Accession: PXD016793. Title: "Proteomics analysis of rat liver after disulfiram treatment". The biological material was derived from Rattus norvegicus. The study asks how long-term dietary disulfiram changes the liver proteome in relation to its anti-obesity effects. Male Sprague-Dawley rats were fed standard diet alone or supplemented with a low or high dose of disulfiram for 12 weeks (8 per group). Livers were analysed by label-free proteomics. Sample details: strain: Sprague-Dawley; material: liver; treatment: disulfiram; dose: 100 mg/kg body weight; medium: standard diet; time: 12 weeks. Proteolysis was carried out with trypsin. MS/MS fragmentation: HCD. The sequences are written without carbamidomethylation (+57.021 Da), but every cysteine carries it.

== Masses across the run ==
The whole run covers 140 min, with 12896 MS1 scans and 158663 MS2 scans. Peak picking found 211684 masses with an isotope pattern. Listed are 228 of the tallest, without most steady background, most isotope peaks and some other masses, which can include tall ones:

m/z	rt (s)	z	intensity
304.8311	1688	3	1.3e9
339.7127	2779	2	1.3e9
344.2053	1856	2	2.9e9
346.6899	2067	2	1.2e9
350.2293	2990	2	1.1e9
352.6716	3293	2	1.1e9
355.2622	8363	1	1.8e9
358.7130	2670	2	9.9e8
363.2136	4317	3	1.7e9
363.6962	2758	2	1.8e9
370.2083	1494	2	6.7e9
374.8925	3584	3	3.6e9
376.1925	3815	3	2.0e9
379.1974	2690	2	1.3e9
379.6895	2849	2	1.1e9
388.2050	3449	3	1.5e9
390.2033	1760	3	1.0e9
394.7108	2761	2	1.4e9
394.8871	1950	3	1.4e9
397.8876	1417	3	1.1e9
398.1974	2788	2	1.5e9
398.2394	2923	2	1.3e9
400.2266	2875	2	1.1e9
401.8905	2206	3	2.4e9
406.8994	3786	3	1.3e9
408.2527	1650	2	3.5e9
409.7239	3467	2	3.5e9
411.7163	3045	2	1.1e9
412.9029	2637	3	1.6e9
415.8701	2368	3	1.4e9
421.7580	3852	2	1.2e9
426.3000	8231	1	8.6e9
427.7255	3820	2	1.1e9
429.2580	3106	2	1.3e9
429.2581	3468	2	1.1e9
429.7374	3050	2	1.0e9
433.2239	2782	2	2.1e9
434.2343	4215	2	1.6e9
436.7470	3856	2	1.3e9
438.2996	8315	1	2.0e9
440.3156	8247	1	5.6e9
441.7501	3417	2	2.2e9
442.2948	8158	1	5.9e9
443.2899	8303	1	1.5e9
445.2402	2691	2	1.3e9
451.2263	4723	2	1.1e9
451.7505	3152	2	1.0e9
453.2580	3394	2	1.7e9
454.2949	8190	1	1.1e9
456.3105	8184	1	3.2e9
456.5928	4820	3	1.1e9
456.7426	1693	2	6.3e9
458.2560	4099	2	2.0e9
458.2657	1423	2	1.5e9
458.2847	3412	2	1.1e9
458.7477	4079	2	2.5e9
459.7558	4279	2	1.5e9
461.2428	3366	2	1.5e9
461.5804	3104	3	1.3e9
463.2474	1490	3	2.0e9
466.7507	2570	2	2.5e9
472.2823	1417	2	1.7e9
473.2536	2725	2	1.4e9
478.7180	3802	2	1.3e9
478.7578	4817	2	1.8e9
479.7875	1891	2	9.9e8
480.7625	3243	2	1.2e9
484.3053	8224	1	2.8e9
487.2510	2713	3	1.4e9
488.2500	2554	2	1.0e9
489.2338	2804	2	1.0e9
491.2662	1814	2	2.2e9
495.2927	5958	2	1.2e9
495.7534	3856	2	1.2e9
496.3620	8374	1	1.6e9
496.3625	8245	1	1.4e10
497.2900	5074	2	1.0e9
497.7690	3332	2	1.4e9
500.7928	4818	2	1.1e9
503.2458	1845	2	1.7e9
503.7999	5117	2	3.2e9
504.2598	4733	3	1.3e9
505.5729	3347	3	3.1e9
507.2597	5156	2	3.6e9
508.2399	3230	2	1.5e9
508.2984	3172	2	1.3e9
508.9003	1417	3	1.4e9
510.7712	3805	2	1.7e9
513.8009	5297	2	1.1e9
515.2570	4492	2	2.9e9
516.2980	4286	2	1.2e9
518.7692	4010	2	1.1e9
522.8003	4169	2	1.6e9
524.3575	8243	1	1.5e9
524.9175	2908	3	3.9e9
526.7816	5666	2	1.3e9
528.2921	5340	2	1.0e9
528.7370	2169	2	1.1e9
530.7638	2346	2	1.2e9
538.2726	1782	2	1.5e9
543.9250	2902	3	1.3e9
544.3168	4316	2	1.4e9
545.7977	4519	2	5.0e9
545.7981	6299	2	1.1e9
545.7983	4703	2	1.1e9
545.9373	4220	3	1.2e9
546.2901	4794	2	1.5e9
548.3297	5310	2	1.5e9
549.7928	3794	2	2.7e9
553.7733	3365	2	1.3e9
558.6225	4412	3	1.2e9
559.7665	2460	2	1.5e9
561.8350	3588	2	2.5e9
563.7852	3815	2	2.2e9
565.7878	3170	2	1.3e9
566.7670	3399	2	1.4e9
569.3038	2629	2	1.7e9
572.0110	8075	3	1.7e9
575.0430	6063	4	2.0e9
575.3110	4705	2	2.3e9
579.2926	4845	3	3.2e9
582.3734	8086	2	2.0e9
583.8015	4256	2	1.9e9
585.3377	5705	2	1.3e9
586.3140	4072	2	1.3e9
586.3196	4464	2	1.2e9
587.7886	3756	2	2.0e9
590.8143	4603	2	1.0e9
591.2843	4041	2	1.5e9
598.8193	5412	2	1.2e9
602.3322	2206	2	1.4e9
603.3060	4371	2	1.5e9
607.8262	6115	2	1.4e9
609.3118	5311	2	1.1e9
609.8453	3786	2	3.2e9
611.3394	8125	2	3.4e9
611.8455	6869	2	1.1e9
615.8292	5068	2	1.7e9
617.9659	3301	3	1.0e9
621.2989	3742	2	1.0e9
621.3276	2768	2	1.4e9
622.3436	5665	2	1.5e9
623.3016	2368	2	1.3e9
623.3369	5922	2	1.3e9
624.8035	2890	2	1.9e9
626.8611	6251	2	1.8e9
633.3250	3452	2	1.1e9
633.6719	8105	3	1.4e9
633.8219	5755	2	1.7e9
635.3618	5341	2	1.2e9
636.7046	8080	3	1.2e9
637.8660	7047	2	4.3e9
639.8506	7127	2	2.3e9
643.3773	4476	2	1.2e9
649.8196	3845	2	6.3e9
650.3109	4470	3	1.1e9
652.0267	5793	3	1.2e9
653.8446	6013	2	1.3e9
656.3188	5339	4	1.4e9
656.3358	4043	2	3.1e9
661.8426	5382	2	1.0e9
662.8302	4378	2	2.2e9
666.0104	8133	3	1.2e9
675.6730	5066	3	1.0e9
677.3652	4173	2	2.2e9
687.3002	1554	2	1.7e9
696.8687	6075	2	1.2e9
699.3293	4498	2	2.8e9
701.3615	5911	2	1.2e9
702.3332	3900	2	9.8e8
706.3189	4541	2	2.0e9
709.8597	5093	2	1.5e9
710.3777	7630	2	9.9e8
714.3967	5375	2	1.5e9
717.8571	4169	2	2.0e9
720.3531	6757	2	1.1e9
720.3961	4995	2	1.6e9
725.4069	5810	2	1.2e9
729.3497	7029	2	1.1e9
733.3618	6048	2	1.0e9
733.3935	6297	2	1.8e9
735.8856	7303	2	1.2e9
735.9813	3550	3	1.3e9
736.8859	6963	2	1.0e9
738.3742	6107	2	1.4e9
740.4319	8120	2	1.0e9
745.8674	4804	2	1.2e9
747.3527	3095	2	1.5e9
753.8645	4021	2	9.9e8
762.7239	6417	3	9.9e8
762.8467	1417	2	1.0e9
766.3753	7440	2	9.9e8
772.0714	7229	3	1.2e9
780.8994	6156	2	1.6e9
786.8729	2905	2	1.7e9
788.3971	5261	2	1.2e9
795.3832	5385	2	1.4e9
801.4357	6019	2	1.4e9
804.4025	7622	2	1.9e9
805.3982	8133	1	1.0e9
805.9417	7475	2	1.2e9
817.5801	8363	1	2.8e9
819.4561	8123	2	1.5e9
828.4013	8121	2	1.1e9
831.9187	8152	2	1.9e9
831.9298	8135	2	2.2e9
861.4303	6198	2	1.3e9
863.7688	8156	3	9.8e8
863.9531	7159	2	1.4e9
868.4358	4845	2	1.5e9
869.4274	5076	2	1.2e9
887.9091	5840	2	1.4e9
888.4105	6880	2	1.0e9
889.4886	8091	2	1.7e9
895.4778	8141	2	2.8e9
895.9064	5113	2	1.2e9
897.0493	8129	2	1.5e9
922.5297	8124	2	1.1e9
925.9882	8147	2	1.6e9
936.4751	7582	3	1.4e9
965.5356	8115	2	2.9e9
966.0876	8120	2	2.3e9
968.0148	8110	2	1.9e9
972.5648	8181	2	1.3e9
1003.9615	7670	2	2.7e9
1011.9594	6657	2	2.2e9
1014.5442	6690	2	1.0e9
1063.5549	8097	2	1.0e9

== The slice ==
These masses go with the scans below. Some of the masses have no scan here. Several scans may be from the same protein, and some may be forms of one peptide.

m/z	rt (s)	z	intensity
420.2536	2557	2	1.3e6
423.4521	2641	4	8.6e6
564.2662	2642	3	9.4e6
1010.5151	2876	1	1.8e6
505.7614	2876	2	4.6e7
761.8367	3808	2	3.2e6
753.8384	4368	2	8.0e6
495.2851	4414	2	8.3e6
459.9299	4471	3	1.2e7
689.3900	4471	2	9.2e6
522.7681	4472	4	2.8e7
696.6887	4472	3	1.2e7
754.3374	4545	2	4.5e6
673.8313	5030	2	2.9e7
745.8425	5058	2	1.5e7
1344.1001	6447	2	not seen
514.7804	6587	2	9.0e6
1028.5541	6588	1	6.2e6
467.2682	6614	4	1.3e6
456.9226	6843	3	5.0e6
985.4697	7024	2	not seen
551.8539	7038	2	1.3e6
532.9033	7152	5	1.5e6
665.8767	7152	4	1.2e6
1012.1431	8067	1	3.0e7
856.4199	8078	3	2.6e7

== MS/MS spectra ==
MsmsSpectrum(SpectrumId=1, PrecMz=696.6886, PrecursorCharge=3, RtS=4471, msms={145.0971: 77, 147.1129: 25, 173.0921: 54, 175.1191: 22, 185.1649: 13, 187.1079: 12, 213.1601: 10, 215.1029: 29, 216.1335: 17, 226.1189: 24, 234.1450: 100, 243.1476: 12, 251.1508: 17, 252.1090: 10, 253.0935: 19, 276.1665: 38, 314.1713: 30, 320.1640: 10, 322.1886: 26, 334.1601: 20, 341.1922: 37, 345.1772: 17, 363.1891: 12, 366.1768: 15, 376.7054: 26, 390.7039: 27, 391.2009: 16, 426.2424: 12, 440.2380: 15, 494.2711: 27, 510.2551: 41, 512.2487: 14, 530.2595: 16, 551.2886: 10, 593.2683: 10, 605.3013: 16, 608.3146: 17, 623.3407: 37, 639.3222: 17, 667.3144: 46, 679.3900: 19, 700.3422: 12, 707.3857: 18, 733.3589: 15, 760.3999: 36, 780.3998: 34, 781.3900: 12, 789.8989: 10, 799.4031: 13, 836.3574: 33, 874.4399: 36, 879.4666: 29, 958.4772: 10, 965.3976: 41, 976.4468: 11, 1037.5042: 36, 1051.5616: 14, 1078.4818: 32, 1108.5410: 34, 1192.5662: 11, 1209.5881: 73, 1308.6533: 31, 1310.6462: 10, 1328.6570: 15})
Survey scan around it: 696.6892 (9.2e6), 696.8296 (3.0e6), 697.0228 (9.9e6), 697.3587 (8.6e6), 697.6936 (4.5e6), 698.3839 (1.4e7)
Ranked matches:
#1 TANKDHLVTAYNHLFESK (firm)
Peaks accounted for: y1 at 147.1129; y2 at 234.1450; y3 at 363.1891; y4 at 510.2551; y5 at 623.3407; y6 at 760.3999; y7 at 874.4399; y8 at 1037.5042; y9 at 1108.5410; y10 at 1209.5881; y10^2 at 605.3013; y11 at 1308.6533; y16^2 at 958.4772; b2 at 173.0921; b5 at 530.2595; b6 at 667.3144; b6^2 at 334.1601; b7 at 780.3998; b7^2 at 390.7039; b8 at 879.4666; b8^2 at 440.2380; b10 at 1051.5616; b12 at 1328.6570; b13^2 at 733.3589; b14^2 at 789.8989; y2-H2O at 216.1335; y3-H2O at 345.1772; y10-NH3 at 1192.5662; b5-H2O at 512.2487; b12-H2O at 1310.6462; b14-NH3^2 at 781.3900; a2 at 145.0971; a6 at 639.3222; internal LV-CO at 185.1649; internal LV at 213.1601; internal HL at 251.1508; internal NH at 252.1090; internal DH at 253.0935; internal DHL at 366.1768; internal KDHL at 494.2711

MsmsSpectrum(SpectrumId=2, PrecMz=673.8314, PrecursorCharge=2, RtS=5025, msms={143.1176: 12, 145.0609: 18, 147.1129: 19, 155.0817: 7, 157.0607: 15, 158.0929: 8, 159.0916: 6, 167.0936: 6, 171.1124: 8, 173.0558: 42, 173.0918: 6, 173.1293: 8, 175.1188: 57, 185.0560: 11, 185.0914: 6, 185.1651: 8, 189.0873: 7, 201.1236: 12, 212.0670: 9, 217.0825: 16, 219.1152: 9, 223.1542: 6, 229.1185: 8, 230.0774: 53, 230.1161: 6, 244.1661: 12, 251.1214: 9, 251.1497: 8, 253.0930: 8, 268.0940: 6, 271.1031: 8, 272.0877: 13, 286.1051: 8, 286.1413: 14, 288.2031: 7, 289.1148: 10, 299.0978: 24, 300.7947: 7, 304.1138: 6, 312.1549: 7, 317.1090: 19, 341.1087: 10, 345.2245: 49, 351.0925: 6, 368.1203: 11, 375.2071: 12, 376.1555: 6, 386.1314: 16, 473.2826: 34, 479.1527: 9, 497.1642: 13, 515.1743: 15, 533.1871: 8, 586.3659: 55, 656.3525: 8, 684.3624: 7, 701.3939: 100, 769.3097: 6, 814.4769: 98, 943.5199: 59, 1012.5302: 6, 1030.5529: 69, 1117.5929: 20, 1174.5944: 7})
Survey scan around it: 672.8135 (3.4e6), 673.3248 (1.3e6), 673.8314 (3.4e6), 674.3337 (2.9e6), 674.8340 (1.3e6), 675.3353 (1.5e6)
Ranked matches:
#1 N(+0.98)GGSSELDLQGIR (firm)
Peaks accounted for: y1 at 175.1188; y2 at 288.2031; y3 at 345.2245; y4 at 473.2826; y5 at 586.3659; y6 at 701.3939; y7 at 814.4769; y8 at 943.5199; y9 at 1030.5529; y10 at 1117.5929; b2 at 173.0558; b3 at 230.0774; b4 at 317.1090; b6 at 533.1871; y1-NH3 at 158.0929; y6-NH3 at 684.3624; b3-H2O at 212.0670; b4-H2O at 299.0978; b5-H2O at 386.1314; b6-H2O at 515.1743; a2 at 145.0609; a4 at 289.1148; internal GI-CO at 143.1176; internal GI at 171.1124; internal SE-CO at 189.0873; internal LD-CO at 201.1236; internal SE at 217.0825; internal LD at 229.1185; internal SSE-H2O at 286.1051; internal SSE at 304.1138

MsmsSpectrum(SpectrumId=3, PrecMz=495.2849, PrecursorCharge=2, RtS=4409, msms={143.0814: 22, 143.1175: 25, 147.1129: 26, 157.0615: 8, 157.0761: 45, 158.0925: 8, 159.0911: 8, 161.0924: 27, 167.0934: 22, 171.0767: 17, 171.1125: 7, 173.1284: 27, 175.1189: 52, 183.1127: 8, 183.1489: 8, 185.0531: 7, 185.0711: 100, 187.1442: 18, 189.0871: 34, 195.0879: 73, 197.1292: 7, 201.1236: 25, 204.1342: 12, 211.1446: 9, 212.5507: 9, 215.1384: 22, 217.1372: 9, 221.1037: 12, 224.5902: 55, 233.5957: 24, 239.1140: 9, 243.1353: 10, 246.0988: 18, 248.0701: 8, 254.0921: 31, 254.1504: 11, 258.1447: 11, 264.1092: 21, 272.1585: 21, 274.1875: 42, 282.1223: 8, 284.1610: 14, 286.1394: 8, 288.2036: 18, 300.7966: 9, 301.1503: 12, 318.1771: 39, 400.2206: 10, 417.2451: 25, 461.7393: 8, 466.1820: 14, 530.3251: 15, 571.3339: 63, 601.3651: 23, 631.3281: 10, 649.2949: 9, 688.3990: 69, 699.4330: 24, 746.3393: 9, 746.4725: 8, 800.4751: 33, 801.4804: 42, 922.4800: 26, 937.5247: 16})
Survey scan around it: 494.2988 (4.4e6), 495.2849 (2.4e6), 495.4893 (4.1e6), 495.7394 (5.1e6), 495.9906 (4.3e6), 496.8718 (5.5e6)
Ranked matches:
#1 STLSALVNGK (firm)
Peaks accounted for: y1 at 147.1129; y2 at 204.1342; y3 at 318.1771; y4 at 417.2451; y5 at 530.3251; y6 at 601.3651; y7 at 688.3990; y8 at 801.4804; b2 at 189.0871; y3-NH3 at 301.1503; y4-NH3 at 400.2206; b2-H2O at 171.0767; b3-H2O at 284.1610; a2 at 161.0924; internal LSA-H2O at 254.1504; internal LSA at 272.1585

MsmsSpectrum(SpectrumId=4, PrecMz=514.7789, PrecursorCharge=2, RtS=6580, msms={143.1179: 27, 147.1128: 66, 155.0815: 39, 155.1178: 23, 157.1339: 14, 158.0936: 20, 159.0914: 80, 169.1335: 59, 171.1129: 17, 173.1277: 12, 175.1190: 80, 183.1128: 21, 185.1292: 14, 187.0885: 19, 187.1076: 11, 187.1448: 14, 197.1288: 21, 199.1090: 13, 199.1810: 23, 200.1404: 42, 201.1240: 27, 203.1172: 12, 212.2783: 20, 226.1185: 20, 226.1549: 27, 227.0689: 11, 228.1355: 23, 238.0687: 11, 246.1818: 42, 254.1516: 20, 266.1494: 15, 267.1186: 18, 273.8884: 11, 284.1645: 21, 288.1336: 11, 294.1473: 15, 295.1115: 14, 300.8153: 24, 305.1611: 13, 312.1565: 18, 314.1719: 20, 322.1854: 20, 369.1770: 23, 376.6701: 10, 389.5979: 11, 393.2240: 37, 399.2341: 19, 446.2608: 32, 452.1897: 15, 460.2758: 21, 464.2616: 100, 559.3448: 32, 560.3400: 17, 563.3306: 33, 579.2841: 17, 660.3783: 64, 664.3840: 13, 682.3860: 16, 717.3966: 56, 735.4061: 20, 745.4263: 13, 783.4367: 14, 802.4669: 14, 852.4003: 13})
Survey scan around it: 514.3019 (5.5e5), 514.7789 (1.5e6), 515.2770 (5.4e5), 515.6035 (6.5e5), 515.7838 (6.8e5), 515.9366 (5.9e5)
Ranked matches:
#1 (-17.03)-QSIGPVAAFR (firm)
Peaks accounted for: y1 at 175.1190; y2 at 322.1854; y3 at 393.2240; y4 at 464.2616; y5 at 563.3306; y6 at 660.3783; b3 at 312.1565; b4 at 369.1770; y1-NH3 at 158.0936; y2-NH3 at 305.1611; b3-H2O at 294.1473; internal GPV at 254.1516

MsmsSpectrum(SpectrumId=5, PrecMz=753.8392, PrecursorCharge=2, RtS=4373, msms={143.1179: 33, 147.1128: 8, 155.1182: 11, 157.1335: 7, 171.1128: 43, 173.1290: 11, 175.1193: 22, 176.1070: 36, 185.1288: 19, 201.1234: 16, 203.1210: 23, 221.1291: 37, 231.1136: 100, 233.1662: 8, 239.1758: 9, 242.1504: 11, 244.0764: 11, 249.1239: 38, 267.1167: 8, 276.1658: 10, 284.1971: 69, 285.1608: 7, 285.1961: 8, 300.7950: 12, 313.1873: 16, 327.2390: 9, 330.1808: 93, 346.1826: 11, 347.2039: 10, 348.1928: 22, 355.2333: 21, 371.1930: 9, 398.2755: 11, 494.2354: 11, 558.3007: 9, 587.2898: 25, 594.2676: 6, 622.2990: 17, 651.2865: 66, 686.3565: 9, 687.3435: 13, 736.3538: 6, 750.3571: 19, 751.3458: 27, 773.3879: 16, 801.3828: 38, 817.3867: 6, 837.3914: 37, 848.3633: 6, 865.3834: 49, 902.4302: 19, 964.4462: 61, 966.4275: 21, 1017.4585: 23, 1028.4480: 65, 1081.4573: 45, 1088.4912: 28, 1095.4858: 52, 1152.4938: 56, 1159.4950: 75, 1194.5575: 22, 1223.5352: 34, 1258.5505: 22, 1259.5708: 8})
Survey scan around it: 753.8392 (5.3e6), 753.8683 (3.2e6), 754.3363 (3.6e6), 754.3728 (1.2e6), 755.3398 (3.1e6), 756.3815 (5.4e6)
Ranked matches:
#1 FTVMYNEQM(+15.99)ATR (firm)
Peaks accounted for: y1 at 175.1193; y2 at 276.1658; y3 at 347.2039; y4 at 494.2354; y5 at 622.2990; y6 at 751.3458; y7 at 865.3834; y8 at 1028.4480; y9 at 1159.4950; y10 at 1258.5505; b2 at 249.1239; b3 at 348.1928; y5-CH4SO at 558.3007; y6-CH4SO at 687.3435; y7-CH4SO at 801.3828; y7-NH3 at 848.3633; y8-CH4SO at 964.4462; y9-CH4SO at 1095.4858; y10-CH4SO at 1194.5575; b2-H2O at 231.1136; b3-H2O at 330.1808; a2 at 221.1291
Probable co-eluting peptide: GILAADESVGTM(+15.99)GNR/2 at m/z 753.86, with b2 at 171.1128; b3 at 284.1971; y3 at 346.1826; b4 at 355.2333; y5 at 594.2676; y6 at 651.2865; y7 at 750.3571; y8 at 837.3914; y9 at 966.4275; y10 at 1081.4573; y11 at 1152.4938; y12 at 1223.5352

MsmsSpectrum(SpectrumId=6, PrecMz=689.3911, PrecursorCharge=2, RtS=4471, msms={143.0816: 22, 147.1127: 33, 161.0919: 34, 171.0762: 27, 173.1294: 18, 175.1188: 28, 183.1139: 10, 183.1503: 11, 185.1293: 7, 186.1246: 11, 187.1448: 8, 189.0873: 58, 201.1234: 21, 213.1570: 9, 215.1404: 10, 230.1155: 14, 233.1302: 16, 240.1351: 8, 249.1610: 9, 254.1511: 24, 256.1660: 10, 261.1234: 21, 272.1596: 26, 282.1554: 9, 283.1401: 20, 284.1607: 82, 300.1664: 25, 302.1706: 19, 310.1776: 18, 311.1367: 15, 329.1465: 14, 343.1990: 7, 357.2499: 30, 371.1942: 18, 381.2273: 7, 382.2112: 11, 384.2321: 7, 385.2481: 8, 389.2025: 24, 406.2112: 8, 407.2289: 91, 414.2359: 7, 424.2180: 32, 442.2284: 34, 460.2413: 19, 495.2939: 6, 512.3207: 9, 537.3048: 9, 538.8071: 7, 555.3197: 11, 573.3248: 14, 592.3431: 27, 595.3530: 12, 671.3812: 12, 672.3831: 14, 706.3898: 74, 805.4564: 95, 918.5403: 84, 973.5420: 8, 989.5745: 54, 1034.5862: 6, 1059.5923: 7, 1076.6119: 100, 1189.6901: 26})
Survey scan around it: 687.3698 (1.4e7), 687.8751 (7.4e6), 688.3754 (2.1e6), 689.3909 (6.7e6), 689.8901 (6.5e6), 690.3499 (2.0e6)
Compared with scan 3, this peptide measures about 388.21 Da heavier. The peaks in common include that scan's b2 and y1. Moved by the same mass: that scan's y2 to 592.3431 (y5 here), y3 to 706.3898 (y6 here), y4 to 805.4564 (y7 here), y5 to 918.5403 (y8 here), y6 to 989.5745 (y9 here).
Ranked matches:
#1 STLSALVNGKPYK (firm)
Peaks accounted for: y1 at 147.1127; y2 at 310.1776; y3 at 407.2289; y5 at 592.3431; y6 at 706.3898; y7 at 805.4564; y8 at 918.5403; y9 at 989.5745; y9^2 at 495.2939; y10 at 1076.6119; y10^2 at 538.8071; y11 at 1189.6901; y11^2 at 595.3530; b2 at 189.0873; b3 at 302.1706; b4 at 389.2025; b5 at 460.2413; b6 at 573.3248; b7 at 672.3831; y10-NH3 at 1059.5923; b2-H2O at 171.0762; b3-H2O at 284.1607; b4-H2O at 371.1942; b5-H2O at 442.2284; b6-H2O at 555.3197; a2 at 161.0919; internal LS-CO at 173.1294; internal LS-H2O at 183.1139; internal AL at 185.1293; internal GK at 186.1246; internal TL-CO at 187.1448; internal LS at 201.1234; internal TL at 215.1404; internal PY-CO at 233.1302; internal LSA-H2O at 254.1511; internal PY at 261.1234; internal LSA at 272.1596; internal NGK at 300.1664

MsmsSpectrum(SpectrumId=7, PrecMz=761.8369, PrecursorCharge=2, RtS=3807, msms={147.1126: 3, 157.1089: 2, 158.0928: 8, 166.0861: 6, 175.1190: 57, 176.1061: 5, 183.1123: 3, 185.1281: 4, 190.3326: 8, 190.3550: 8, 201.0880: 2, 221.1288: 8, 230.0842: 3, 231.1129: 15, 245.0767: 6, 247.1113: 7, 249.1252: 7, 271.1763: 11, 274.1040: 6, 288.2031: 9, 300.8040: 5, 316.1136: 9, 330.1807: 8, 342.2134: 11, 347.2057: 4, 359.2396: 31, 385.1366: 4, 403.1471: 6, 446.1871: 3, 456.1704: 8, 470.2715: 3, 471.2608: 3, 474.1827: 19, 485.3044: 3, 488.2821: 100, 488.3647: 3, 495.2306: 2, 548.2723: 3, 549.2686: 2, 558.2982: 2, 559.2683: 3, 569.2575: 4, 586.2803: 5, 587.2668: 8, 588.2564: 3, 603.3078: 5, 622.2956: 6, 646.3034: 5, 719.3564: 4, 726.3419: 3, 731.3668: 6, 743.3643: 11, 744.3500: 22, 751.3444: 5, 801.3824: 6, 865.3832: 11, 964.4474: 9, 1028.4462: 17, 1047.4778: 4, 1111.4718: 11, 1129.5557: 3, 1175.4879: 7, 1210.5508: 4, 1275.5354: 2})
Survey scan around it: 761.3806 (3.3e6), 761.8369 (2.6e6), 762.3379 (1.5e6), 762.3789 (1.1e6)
Relative to scan 5, this peptide measures about 16.00 Da heavier. The peaks in common include that scan's b2, y1, y3, y5, y6, y7 and y8. Shifted by that mass: scan 5's y9 to 1175.4879.
Ranked matches:
#1 FTVM(+15.99)YNEQM(+15.99)ATR (firm)
Peaks accounted for: y1 at 175.1190; y3 at 347.2057; y5 at 622.2956; y6 at 751.3444; y7 at 865.3832; y8 at 1028.4462; y9 at 1175.4879; y9^2 at 588.2564; b2 at 249.1252; b4 at 495.2306; y1-H2O at 157.1089; y1-NH3 at 158.0928; y5-CH4SO at 558.2982; y8-CH4SO at 964.4474; y10-CH4SO at 1210.5508; b2-H2O at 231.1129; b3-H2O at 330.1807; a2 at 221.1288

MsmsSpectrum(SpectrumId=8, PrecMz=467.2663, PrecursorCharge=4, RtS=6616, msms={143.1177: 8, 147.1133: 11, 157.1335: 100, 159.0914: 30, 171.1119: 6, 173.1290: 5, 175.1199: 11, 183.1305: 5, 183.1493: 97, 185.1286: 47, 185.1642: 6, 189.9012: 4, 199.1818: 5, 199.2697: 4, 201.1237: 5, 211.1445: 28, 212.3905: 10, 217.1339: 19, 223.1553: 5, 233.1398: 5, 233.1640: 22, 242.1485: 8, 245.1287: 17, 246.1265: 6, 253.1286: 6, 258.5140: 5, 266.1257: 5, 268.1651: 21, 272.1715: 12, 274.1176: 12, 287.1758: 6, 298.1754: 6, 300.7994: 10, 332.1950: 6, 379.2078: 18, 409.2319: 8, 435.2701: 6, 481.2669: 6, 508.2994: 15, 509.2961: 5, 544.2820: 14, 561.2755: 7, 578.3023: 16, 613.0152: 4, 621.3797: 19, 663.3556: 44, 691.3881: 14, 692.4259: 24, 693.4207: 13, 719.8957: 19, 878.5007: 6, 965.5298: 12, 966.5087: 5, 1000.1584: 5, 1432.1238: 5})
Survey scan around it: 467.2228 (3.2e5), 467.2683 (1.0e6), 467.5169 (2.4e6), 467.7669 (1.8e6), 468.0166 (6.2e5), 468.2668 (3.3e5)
Ranked matches:
#1 LQHIQAPLSWALVRPH (firm)
Peaks accounted for: y2 at 253.1286; y3 at 409.2319; y4 at 508.2994; y5 at 621.3797; y6 at 692.4259; y7 at 878.5007; y8 at 965.5298; b2 at 242.1485; b3 at 379.2078; b6 at 691.3881; imm. W at 159.0914

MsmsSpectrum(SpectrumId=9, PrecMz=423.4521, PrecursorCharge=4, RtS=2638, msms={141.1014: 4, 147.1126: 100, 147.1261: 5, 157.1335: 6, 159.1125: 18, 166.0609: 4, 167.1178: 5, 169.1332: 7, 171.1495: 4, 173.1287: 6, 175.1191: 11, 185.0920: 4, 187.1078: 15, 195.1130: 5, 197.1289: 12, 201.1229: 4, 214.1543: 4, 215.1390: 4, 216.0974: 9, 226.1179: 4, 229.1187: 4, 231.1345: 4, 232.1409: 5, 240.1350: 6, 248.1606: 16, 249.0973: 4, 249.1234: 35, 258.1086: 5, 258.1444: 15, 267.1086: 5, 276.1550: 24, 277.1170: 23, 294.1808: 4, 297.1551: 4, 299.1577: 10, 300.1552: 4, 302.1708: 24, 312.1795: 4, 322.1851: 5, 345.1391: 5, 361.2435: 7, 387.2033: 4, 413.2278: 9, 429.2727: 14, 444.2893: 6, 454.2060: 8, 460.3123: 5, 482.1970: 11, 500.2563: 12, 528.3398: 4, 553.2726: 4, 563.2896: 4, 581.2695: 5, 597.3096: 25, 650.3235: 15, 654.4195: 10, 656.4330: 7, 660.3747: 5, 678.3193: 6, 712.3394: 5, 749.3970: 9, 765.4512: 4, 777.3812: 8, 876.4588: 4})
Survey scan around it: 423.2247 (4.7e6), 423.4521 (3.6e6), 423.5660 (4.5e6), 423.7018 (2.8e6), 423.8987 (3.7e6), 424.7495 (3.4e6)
Ranked matches:
#1 MKEYGEQIDPSTHR (good)
Peaks accounted for: y1 at 175.1191; y2 at 312.1795; y3 at 413.2278; y4 at 500.2563; y5 at 597.3096; y5^2 at 299.1577; y6 at 712.3394

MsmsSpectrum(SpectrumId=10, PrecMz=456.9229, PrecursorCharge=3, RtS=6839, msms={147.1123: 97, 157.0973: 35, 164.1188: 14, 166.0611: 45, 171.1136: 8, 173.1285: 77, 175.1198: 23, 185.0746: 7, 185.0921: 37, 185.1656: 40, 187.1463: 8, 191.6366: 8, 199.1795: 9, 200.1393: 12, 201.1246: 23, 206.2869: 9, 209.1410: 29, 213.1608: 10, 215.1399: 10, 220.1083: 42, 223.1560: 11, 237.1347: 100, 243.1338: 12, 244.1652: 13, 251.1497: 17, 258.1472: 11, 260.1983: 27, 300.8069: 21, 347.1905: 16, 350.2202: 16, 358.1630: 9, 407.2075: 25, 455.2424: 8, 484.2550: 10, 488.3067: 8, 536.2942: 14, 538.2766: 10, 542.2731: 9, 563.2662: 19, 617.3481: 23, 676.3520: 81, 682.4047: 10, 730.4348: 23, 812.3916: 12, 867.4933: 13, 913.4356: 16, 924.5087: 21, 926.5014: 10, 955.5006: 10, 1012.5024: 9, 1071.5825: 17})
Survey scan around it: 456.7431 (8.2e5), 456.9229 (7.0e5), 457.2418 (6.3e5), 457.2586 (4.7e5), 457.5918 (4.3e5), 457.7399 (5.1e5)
Ranked matches:
#1 PSIFGHIEEVLK (firm)
Peaks accounted for: y1 at 147.1123; y2 at 260.1983; y4 at 488.3067; y5 at 617.3481; y6 at 730.4348; y7 at 867.4933; y8 at 924.5087; y9 at 1071.5825; y9^2 at 536.2942; b2 at 185.0921; b5-H2O at 484.2550; a2 at 157.0973; internal EEV at 358.1630; internal IFGH at 455.2424

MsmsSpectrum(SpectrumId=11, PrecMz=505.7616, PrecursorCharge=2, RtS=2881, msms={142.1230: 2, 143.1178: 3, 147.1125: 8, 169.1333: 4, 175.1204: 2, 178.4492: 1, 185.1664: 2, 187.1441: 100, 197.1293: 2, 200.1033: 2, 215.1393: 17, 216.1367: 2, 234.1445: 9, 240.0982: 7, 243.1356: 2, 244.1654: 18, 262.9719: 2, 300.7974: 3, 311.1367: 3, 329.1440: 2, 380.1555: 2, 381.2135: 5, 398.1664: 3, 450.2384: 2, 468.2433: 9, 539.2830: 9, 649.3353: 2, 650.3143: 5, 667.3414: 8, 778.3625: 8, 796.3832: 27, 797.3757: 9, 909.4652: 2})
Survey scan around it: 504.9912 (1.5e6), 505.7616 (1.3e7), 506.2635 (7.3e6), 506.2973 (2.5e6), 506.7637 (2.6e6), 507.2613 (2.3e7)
Ranked matches:
#1 TLEQASFSK (firm)
Peaks accounted for: y1 at 147.1125; y2 at 234.1445; y3 at 381.2135; y4 at 468.2433; y5 at 539.2830; y6 at 667.3414; y7 at 796.3832; y8 at 909.4652; b2 at 215.1393; y2-H2O at 216.1367; y4-H2O at 450.2384; y6-H2O at 649.3353; y6-NH3 at 650.3143; b2-H2O at 197.1293; a2 at 187.1441; internal QA at 200.1033; internal LE at 243.1356; internal EQA-H2O at 311.1367; internal EQA at 329.1440

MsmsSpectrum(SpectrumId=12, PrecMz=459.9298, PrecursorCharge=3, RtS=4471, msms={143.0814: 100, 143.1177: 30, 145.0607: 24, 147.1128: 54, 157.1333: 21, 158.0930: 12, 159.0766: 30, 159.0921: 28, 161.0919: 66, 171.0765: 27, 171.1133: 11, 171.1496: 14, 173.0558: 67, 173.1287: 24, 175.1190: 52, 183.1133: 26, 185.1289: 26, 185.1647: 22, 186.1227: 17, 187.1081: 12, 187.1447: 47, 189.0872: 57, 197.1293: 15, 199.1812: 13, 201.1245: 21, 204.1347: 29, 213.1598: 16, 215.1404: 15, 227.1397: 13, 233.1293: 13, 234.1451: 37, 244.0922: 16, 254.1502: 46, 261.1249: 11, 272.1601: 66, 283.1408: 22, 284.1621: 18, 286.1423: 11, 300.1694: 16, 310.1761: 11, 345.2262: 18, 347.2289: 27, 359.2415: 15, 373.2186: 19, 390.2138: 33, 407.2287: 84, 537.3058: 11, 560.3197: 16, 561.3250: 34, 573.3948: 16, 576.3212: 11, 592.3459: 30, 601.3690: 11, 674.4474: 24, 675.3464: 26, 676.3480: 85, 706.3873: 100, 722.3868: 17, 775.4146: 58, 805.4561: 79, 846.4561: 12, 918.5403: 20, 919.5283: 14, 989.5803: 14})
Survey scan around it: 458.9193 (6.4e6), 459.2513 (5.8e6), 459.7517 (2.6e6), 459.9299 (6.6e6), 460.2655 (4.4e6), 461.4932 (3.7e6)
The same neutral mass as scan 6, in a different charge state and at about the same time. The peaks in common include that scan's y1, y2, y3, y5, y6, y7, y8 and y9.
Ranked matches:
#1 STLSALVNGKPYK (firm)
Peaks accounted for: y1 at 147.1128; y2 at 310.1761; y3 at 407.2287; y5 at 592.3459; y6 at 706.3873; y7 at 805.4561; y8 at 918.5403; y9 at 989.5803; b2 at 189.0872; b2-H2O at 171.0765; b3-H2O at 284.1621; a2 at 161.0919; internal LSA-H2O at 254.1502; internal LSA at 272.1601

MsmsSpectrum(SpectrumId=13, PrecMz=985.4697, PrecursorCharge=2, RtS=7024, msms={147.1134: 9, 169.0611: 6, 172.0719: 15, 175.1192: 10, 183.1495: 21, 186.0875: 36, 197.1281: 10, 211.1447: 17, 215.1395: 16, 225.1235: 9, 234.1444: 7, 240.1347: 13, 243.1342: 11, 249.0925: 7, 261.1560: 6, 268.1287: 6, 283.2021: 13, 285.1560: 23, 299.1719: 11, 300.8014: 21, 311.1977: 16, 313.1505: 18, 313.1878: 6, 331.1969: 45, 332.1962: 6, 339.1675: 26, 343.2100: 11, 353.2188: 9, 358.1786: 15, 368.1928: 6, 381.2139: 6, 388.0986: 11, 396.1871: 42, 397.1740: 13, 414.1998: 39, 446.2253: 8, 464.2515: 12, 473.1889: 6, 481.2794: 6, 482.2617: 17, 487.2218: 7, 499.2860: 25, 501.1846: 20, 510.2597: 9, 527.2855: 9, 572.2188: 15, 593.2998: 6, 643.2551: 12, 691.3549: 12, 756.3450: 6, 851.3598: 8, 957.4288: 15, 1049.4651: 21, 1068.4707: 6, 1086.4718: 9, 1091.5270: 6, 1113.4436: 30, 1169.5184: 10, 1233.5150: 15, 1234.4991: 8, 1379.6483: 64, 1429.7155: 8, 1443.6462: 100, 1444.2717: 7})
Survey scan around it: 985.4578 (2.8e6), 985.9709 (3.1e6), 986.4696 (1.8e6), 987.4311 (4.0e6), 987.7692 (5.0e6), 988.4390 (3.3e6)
Ranked matches:
#1 ELNGLPIM(+15.99)ESNYFDPSK (firm)
Peaks accounted for: y1 at 147.1134; y2 at 234.1444; y3 at 331.1969; y4 at 446.2253; y5 at 593.2998; y6 at 756.3450; y8 at 957.4288; y9 at 1086.4718; y10 at 1233.5150; y12 at 1443.6462; b2 at 243.1342; b4 at 414.1998; b5 at 527.2855; y3-H2O at 313.1878; y9-H2O at 1068.4707; y10-CH4SO at 1169.5184; y12-CH4SO at 1379.6483; b2-H2O at 225.1235; b3-H2O at 339.1675; b4-H2O at 396.1871; b4-NH3 at 397.1740; b5-NH3 at 510.2597; a2 at 215.1395; a5 at 499.2860; internal NG at 172.0719; internal LP-CO at 183.1495; internal LP at 211.1447; internal LNG at 285.1560; internal PIM(+15.99) at 358.1786; internal PIM(+15.99)E at 487.2218

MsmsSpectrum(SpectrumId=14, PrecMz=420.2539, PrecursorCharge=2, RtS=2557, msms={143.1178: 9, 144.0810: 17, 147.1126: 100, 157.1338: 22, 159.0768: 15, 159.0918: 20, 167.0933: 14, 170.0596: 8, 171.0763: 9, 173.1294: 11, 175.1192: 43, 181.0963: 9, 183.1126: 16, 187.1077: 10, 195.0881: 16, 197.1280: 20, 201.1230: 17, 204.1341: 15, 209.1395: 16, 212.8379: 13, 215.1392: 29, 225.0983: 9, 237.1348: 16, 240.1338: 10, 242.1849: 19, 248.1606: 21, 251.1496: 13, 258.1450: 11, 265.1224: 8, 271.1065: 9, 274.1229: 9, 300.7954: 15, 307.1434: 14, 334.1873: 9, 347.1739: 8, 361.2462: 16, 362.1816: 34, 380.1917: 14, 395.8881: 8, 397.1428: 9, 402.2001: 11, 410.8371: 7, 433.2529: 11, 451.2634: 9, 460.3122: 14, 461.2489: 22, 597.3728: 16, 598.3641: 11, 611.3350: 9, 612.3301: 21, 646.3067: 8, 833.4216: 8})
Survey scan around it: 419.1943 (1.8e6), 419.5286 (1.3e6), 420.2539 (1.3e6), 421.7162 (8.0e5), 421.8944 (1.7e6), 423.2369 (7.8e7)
Ranked matches:
#1 ELHVLTK (firm)
Peaks accounted for: y1 at 147.1126; y2 at 248.1606; y3 at 361.2462; y4 at 460.3122; y5 at 597.3728; b3 at 380.1917; b4^2 at 240.1338; b3-H2O at 362.1816; b4-H2O at 461.2489; a2 at 215.1392; internal HVLT at 451.2634

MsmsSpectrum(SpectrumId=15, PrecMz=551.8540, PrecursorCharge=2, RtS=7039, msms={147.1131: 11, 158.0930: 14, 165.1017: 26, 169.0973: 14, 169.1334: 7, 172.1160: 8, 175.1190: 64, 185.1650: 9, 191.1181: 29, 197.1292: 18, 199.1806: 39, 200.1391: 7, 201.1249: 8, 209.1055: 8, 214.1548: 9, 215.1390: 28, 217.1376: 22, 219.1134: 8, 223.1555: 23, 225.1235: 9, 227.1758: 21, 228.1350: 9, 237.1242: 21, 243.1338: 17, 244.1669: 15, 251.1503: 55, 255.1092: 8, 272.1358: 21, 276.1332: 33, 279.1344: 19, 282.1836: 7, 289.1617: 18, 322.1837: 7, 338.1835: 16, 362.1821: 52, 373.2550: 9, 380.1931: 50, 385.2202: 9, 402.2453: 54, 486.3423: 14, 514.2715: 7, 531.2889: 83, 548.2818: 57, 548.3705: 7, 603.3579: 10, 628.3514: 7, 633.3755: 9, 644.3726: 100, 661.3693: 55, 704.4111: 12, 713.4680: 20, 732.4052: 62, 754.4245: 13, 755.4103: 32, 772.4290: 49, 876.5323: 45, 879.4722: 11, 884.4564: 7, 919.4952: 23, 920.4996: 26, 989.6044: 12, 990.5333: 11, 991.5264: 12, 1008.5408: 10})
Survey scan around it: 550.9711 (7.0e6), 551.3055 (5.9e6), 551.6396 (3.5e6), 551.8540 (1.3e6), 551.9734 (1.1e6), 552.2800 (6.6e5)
Ranked matches:
#1 ILYNLIVVR (firm)
Peaks accounted for: y1 at 175.1190; y3 at 373.2550; y4 at 486.3423; y6 at 713.4680; y7 at 876.5323; b2 at 227.1758; y1-NH3 at 158.0930; a2 at 199.1806

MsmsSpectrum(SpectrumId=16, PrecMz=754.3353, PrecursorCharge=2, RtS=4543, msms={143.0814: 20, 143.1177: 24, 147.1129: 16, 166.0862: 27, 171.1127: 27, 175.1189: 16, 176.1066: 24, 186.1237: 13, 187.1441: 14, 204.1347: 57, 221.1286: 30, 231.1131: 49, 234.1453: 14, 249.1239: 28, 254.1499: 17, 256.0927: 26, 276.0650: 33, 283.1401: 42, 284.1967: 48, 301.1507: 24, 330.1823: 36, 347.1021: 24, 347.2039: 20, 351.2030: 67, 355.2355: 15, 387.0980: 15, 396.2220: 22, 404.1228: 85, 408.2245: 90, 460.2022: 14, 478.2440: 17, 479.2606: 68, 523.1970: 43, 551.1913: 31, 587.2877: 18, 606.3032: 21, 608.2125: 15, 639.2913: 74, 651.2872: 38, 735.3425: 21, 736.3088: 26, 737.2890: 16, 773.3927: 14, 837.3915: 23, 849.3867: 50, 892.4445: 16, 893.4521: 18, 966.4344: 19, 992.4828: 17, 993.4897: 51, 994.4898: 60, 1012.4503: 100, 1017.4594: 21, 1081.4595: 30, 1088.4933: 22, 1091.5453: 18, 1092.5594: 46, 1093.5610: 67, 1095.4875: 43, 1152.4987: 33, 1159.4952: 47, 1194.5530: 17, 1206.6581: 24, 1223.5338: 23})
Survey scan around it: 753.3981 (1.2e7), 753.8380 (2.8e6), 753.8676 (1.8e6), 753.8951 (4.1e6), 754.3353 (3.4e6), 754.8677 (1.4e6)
Ranked matches:
#1 FTVM(+15.99)YNEQMATR at M+1 (good)
Peaks accounted for: y1 at 175.1189; y3 at 347.2039; y4 at 478.2440; y5 at 606.3032; y6 at 735.3425; y7 at 849.3867; y8 at 1012.4503; y9 at 1159.4952; b2 at 249.1239; y9-CH4SO at 1095.4875; y10-CH4SO at 1194.5530; b2-H2O at 231.1131; b3-H2O at 330.1823; a2 at 221.1286

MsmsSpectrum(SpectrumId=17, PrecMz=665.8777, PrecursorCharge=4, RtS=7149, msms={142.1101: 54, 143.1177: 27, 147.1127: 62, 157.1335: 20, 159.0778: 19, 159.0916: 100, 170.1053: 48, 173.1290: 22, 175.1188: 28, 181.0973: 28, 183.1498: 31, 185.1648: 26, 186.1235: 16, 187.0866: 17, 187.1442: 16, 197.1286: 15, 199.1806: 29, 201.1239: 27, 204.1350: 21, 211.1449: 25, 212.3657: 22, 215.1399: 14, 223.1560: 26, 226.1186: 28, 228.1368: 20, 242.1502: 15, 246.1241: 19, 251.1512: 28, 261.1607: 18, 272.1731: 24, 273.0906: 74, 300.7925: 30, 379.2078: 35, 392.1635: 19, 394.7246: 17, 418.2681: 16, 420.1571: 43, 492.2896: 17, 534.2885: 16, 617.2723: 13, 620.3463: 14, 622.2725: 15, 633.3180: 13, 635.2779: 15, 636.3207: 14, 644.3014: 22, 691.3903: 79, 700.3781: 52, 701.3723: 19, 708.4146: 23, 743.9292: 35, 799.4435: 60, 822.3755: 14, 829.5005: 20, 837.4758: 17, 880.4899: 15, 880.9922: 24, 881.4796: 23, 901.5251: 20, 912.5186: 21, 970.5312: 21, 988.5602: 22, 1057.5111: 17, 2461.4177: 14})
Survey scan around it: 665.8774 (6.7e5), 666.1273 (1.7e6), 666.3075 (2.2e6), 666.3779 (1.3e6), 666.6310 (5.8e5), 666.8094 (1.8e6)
Compared with scan 8, this peptide measures about 794.45 Da heavier. Recurring here: scan 8's b2, b3 and b6.
Ranked matches:
#1 LQHIQAPLSWALVRPHIYGYAVK (firm)
Peaks accounted for: y1 at 147.1127; y12^2 at 708.4146; y13^2 at 743.9292; y15^2 at 880.4899; b2 at 242.1502; b3 at 379.2078; b4 at 492.2896; b5 at 620.3463; b6 at 691.3903; b7^2 at 394.7246; b8 at 901.5251; b9 at 988.5602; imm. W at 159.0916; y15^2+i at 880.9922

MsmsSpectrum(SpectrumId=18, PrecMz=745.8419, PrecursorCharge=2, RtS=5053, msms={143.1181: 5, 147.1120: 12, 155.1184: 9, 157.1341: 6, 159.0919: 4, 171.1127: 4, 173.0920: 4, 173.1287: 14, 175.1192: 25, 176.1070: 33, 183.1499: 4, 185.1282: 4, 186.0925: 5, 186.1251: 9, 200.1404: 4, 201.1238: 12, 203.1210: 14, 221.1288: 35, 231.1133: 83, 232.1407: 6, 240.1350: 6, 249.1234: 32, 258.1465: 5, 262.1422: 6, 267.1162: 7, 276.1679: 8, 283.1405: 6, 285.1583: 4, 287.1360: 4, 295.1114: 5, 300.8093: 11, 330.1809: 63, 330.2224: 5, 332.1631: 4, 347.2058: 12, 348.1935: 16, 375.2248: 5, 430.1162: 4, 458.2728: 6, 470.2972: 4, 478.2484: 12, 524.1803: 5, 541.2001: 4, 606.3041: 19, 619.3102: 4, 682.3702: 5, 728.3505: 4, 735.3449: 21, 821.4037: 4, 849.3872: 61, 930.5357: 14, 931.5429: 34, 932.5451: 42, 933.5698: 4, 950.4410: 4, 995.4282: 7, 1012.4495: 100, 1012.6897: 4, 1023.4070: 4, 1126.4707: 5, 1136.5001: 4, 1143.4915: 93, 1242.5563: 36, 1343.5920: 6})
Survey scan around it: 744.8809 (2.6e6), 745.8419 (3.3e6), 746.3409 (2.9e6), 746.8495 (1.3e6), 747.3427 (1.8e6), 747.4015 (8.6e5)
Compared with scan 5, the neutral mass is about 15.99 Da lighter. The peaks in common include that scan's b2, b3, y1, y2 and y3. Moved by the same mass: scan 5's y4 to 478.2484, y5 to 606.3041, y6 to 735.3449, y7 to 849.3872, y8 to 1012.4495.
Ranked matches:
#1 FTVMYNEQMATR (firm)
Peaks accounted for: y1 at 175.1192; y2 at 276.1679; y3 at 347.2058; y4 at 478.2484; y5 at 606.3041; y6 at 735.3449; y7 at 849.3872; y8 at 1012.4495; y9 at 1143.4915; y10 at 1242.5563; y11 at 1343.5920; b2 at 249.1234; b3 at 348.1935; b2-H2O at 231.1133; b3-H2O at 330.1809; b8-H2O at 995.4282; b9-H2O at 1126.4707; a2 at 221.1288; internal AT at 173.0920; internal TV-CO at 173.1287; internal TV at 201.1238; internal MY-CO at 267.1162; internal MY at 295.1114; internal TVM at 332.1631

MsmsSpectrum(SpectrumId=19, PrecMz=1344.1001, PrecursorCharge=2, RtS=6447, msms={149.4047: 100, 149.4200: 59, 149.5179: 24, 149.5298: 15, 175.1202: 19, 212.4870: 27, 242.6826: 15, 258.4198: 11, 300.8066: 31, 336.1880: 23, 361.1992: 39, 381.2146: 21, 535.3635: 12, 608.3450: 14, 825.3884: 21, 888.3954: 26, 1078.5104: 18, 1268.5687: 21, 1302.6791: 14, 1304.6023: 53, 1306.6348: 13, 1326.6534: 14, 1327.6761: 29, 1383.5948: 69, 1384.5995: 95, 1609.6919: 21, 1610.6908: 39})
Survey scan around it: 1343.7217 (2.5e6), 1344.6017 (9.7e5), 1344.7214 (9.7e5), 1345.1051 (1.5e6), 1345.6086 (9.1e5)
Ranked matches:
#1 (-17.03)-QREPTMVWQEDPEPEDENLYAK (good)
Peaks accounted for: y3 at 381.2146; y5 at 608.3450; y9 at 1078.5104; y11 at 1304.6023; b7 at 825.3884; b10 at 1268.5687; b11 at 1383.5948; b13 at 1609.6919; b11+i at 1384.5995; b13+i at 1610.6908

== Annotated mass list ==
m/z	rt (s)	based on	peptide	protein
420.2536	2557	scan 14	ELHVLTK	Pm20d2
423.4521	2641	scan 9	MKEYGEQIDPSTHR	Cnpy2
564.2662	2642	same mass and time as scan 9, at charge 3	MKEYGEQIDPSTHR	Cnpy2
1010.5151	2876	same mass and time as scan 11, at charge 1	TLEQASFSK	Mettl7a
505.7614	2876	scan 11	TLEQASFSK	Mettl7a
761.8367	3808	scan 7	FTVM(+15.99)YNEQM(+15.99)ATR	Mettl7a
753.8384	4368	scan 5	FTVMYNEQM(+15.99)ATR	Mettl7a
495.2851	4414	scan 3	STLSALVNGK	Acss3
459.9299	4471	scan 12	STLSALVNGKPYK	Acss3
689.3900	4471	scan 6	STLSALVNGKPYK	Acss3
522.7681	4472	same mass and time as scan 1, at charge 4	TANKDHLVTAYNHLFESK	Fkbp3
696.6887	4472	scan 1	TANKDHLVTAYNHLFESK	Fkbp3
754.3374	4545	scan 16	FTVM(+15.99)YNEQMATR at M+1	Mettl7a
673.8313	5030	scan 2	N(+0.98)GGSSELDLQGIR	Cnpy2
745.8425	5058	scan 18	FTVMYNEQMATR	Mettl7a
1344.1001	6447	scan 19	(-17.03)-QREPTMVWQEDPEPEDENLYAK	Ndufb11
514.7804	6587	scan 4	(-17.03)-QSIGPVAAFR	Acss3
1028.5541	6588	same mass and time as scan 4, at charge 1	(-17.03)-QSIGPVAAFR	Acss3
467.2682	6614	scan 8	LQHIQAPLSWALVRPH	Mettl7a
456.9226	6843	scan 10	PSIFGHIEEVLK	Acss3
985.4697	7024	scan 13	ELNGLPIM(+15.99)ESNYFDPSK	Ndufb11
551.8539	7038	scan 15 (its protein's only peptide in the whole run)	ILYNLIVVR	Mreg (rests on one peptide)
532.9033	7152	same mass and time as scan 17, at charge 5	LQHIQAPLSWALVRPHIYGYAVK	Mettl7a
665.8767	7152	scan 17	LQHIQAPLSWALVRPHIYGYAVK	Mettl7a
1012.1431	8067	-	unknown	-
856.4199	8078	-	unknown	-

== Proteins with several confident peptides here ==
- Scans 2 and 9: 2 peptides of Canopy 2 homolog (Zebrafish) (Cnpy2, A0A8I6APW9). These scans cover residues 89-102 and 112-124 of its 182 residues.
- Scans 3, 4, 6, 10 and 12: 4 peptides of Acyl-CoA synthetase short-chain family member 3, mitochondrial (Acss3, A0A0G2K047). These scans cover residues 621-630, 649-661 and 669-680 of its 683 residues.
- Scans 5, 7, 8, 11, 16, 17 and 18: 4 peptides of Methyltransferase like 7A, isoform CRA_a (Mettl7a, A6KCI6). These scans cover residues 25-36, 160-168 and 171-193 of its 193 residues.
- Scans 13 and 19: 2 peptides of NADH dehydrogenase [ubiquinone] 1 beta subcomplex subunit 11, mitochondrial (Ndufb11, A6JZT7). These scans cover residues 46-67 and 128-144 of its 151 residues.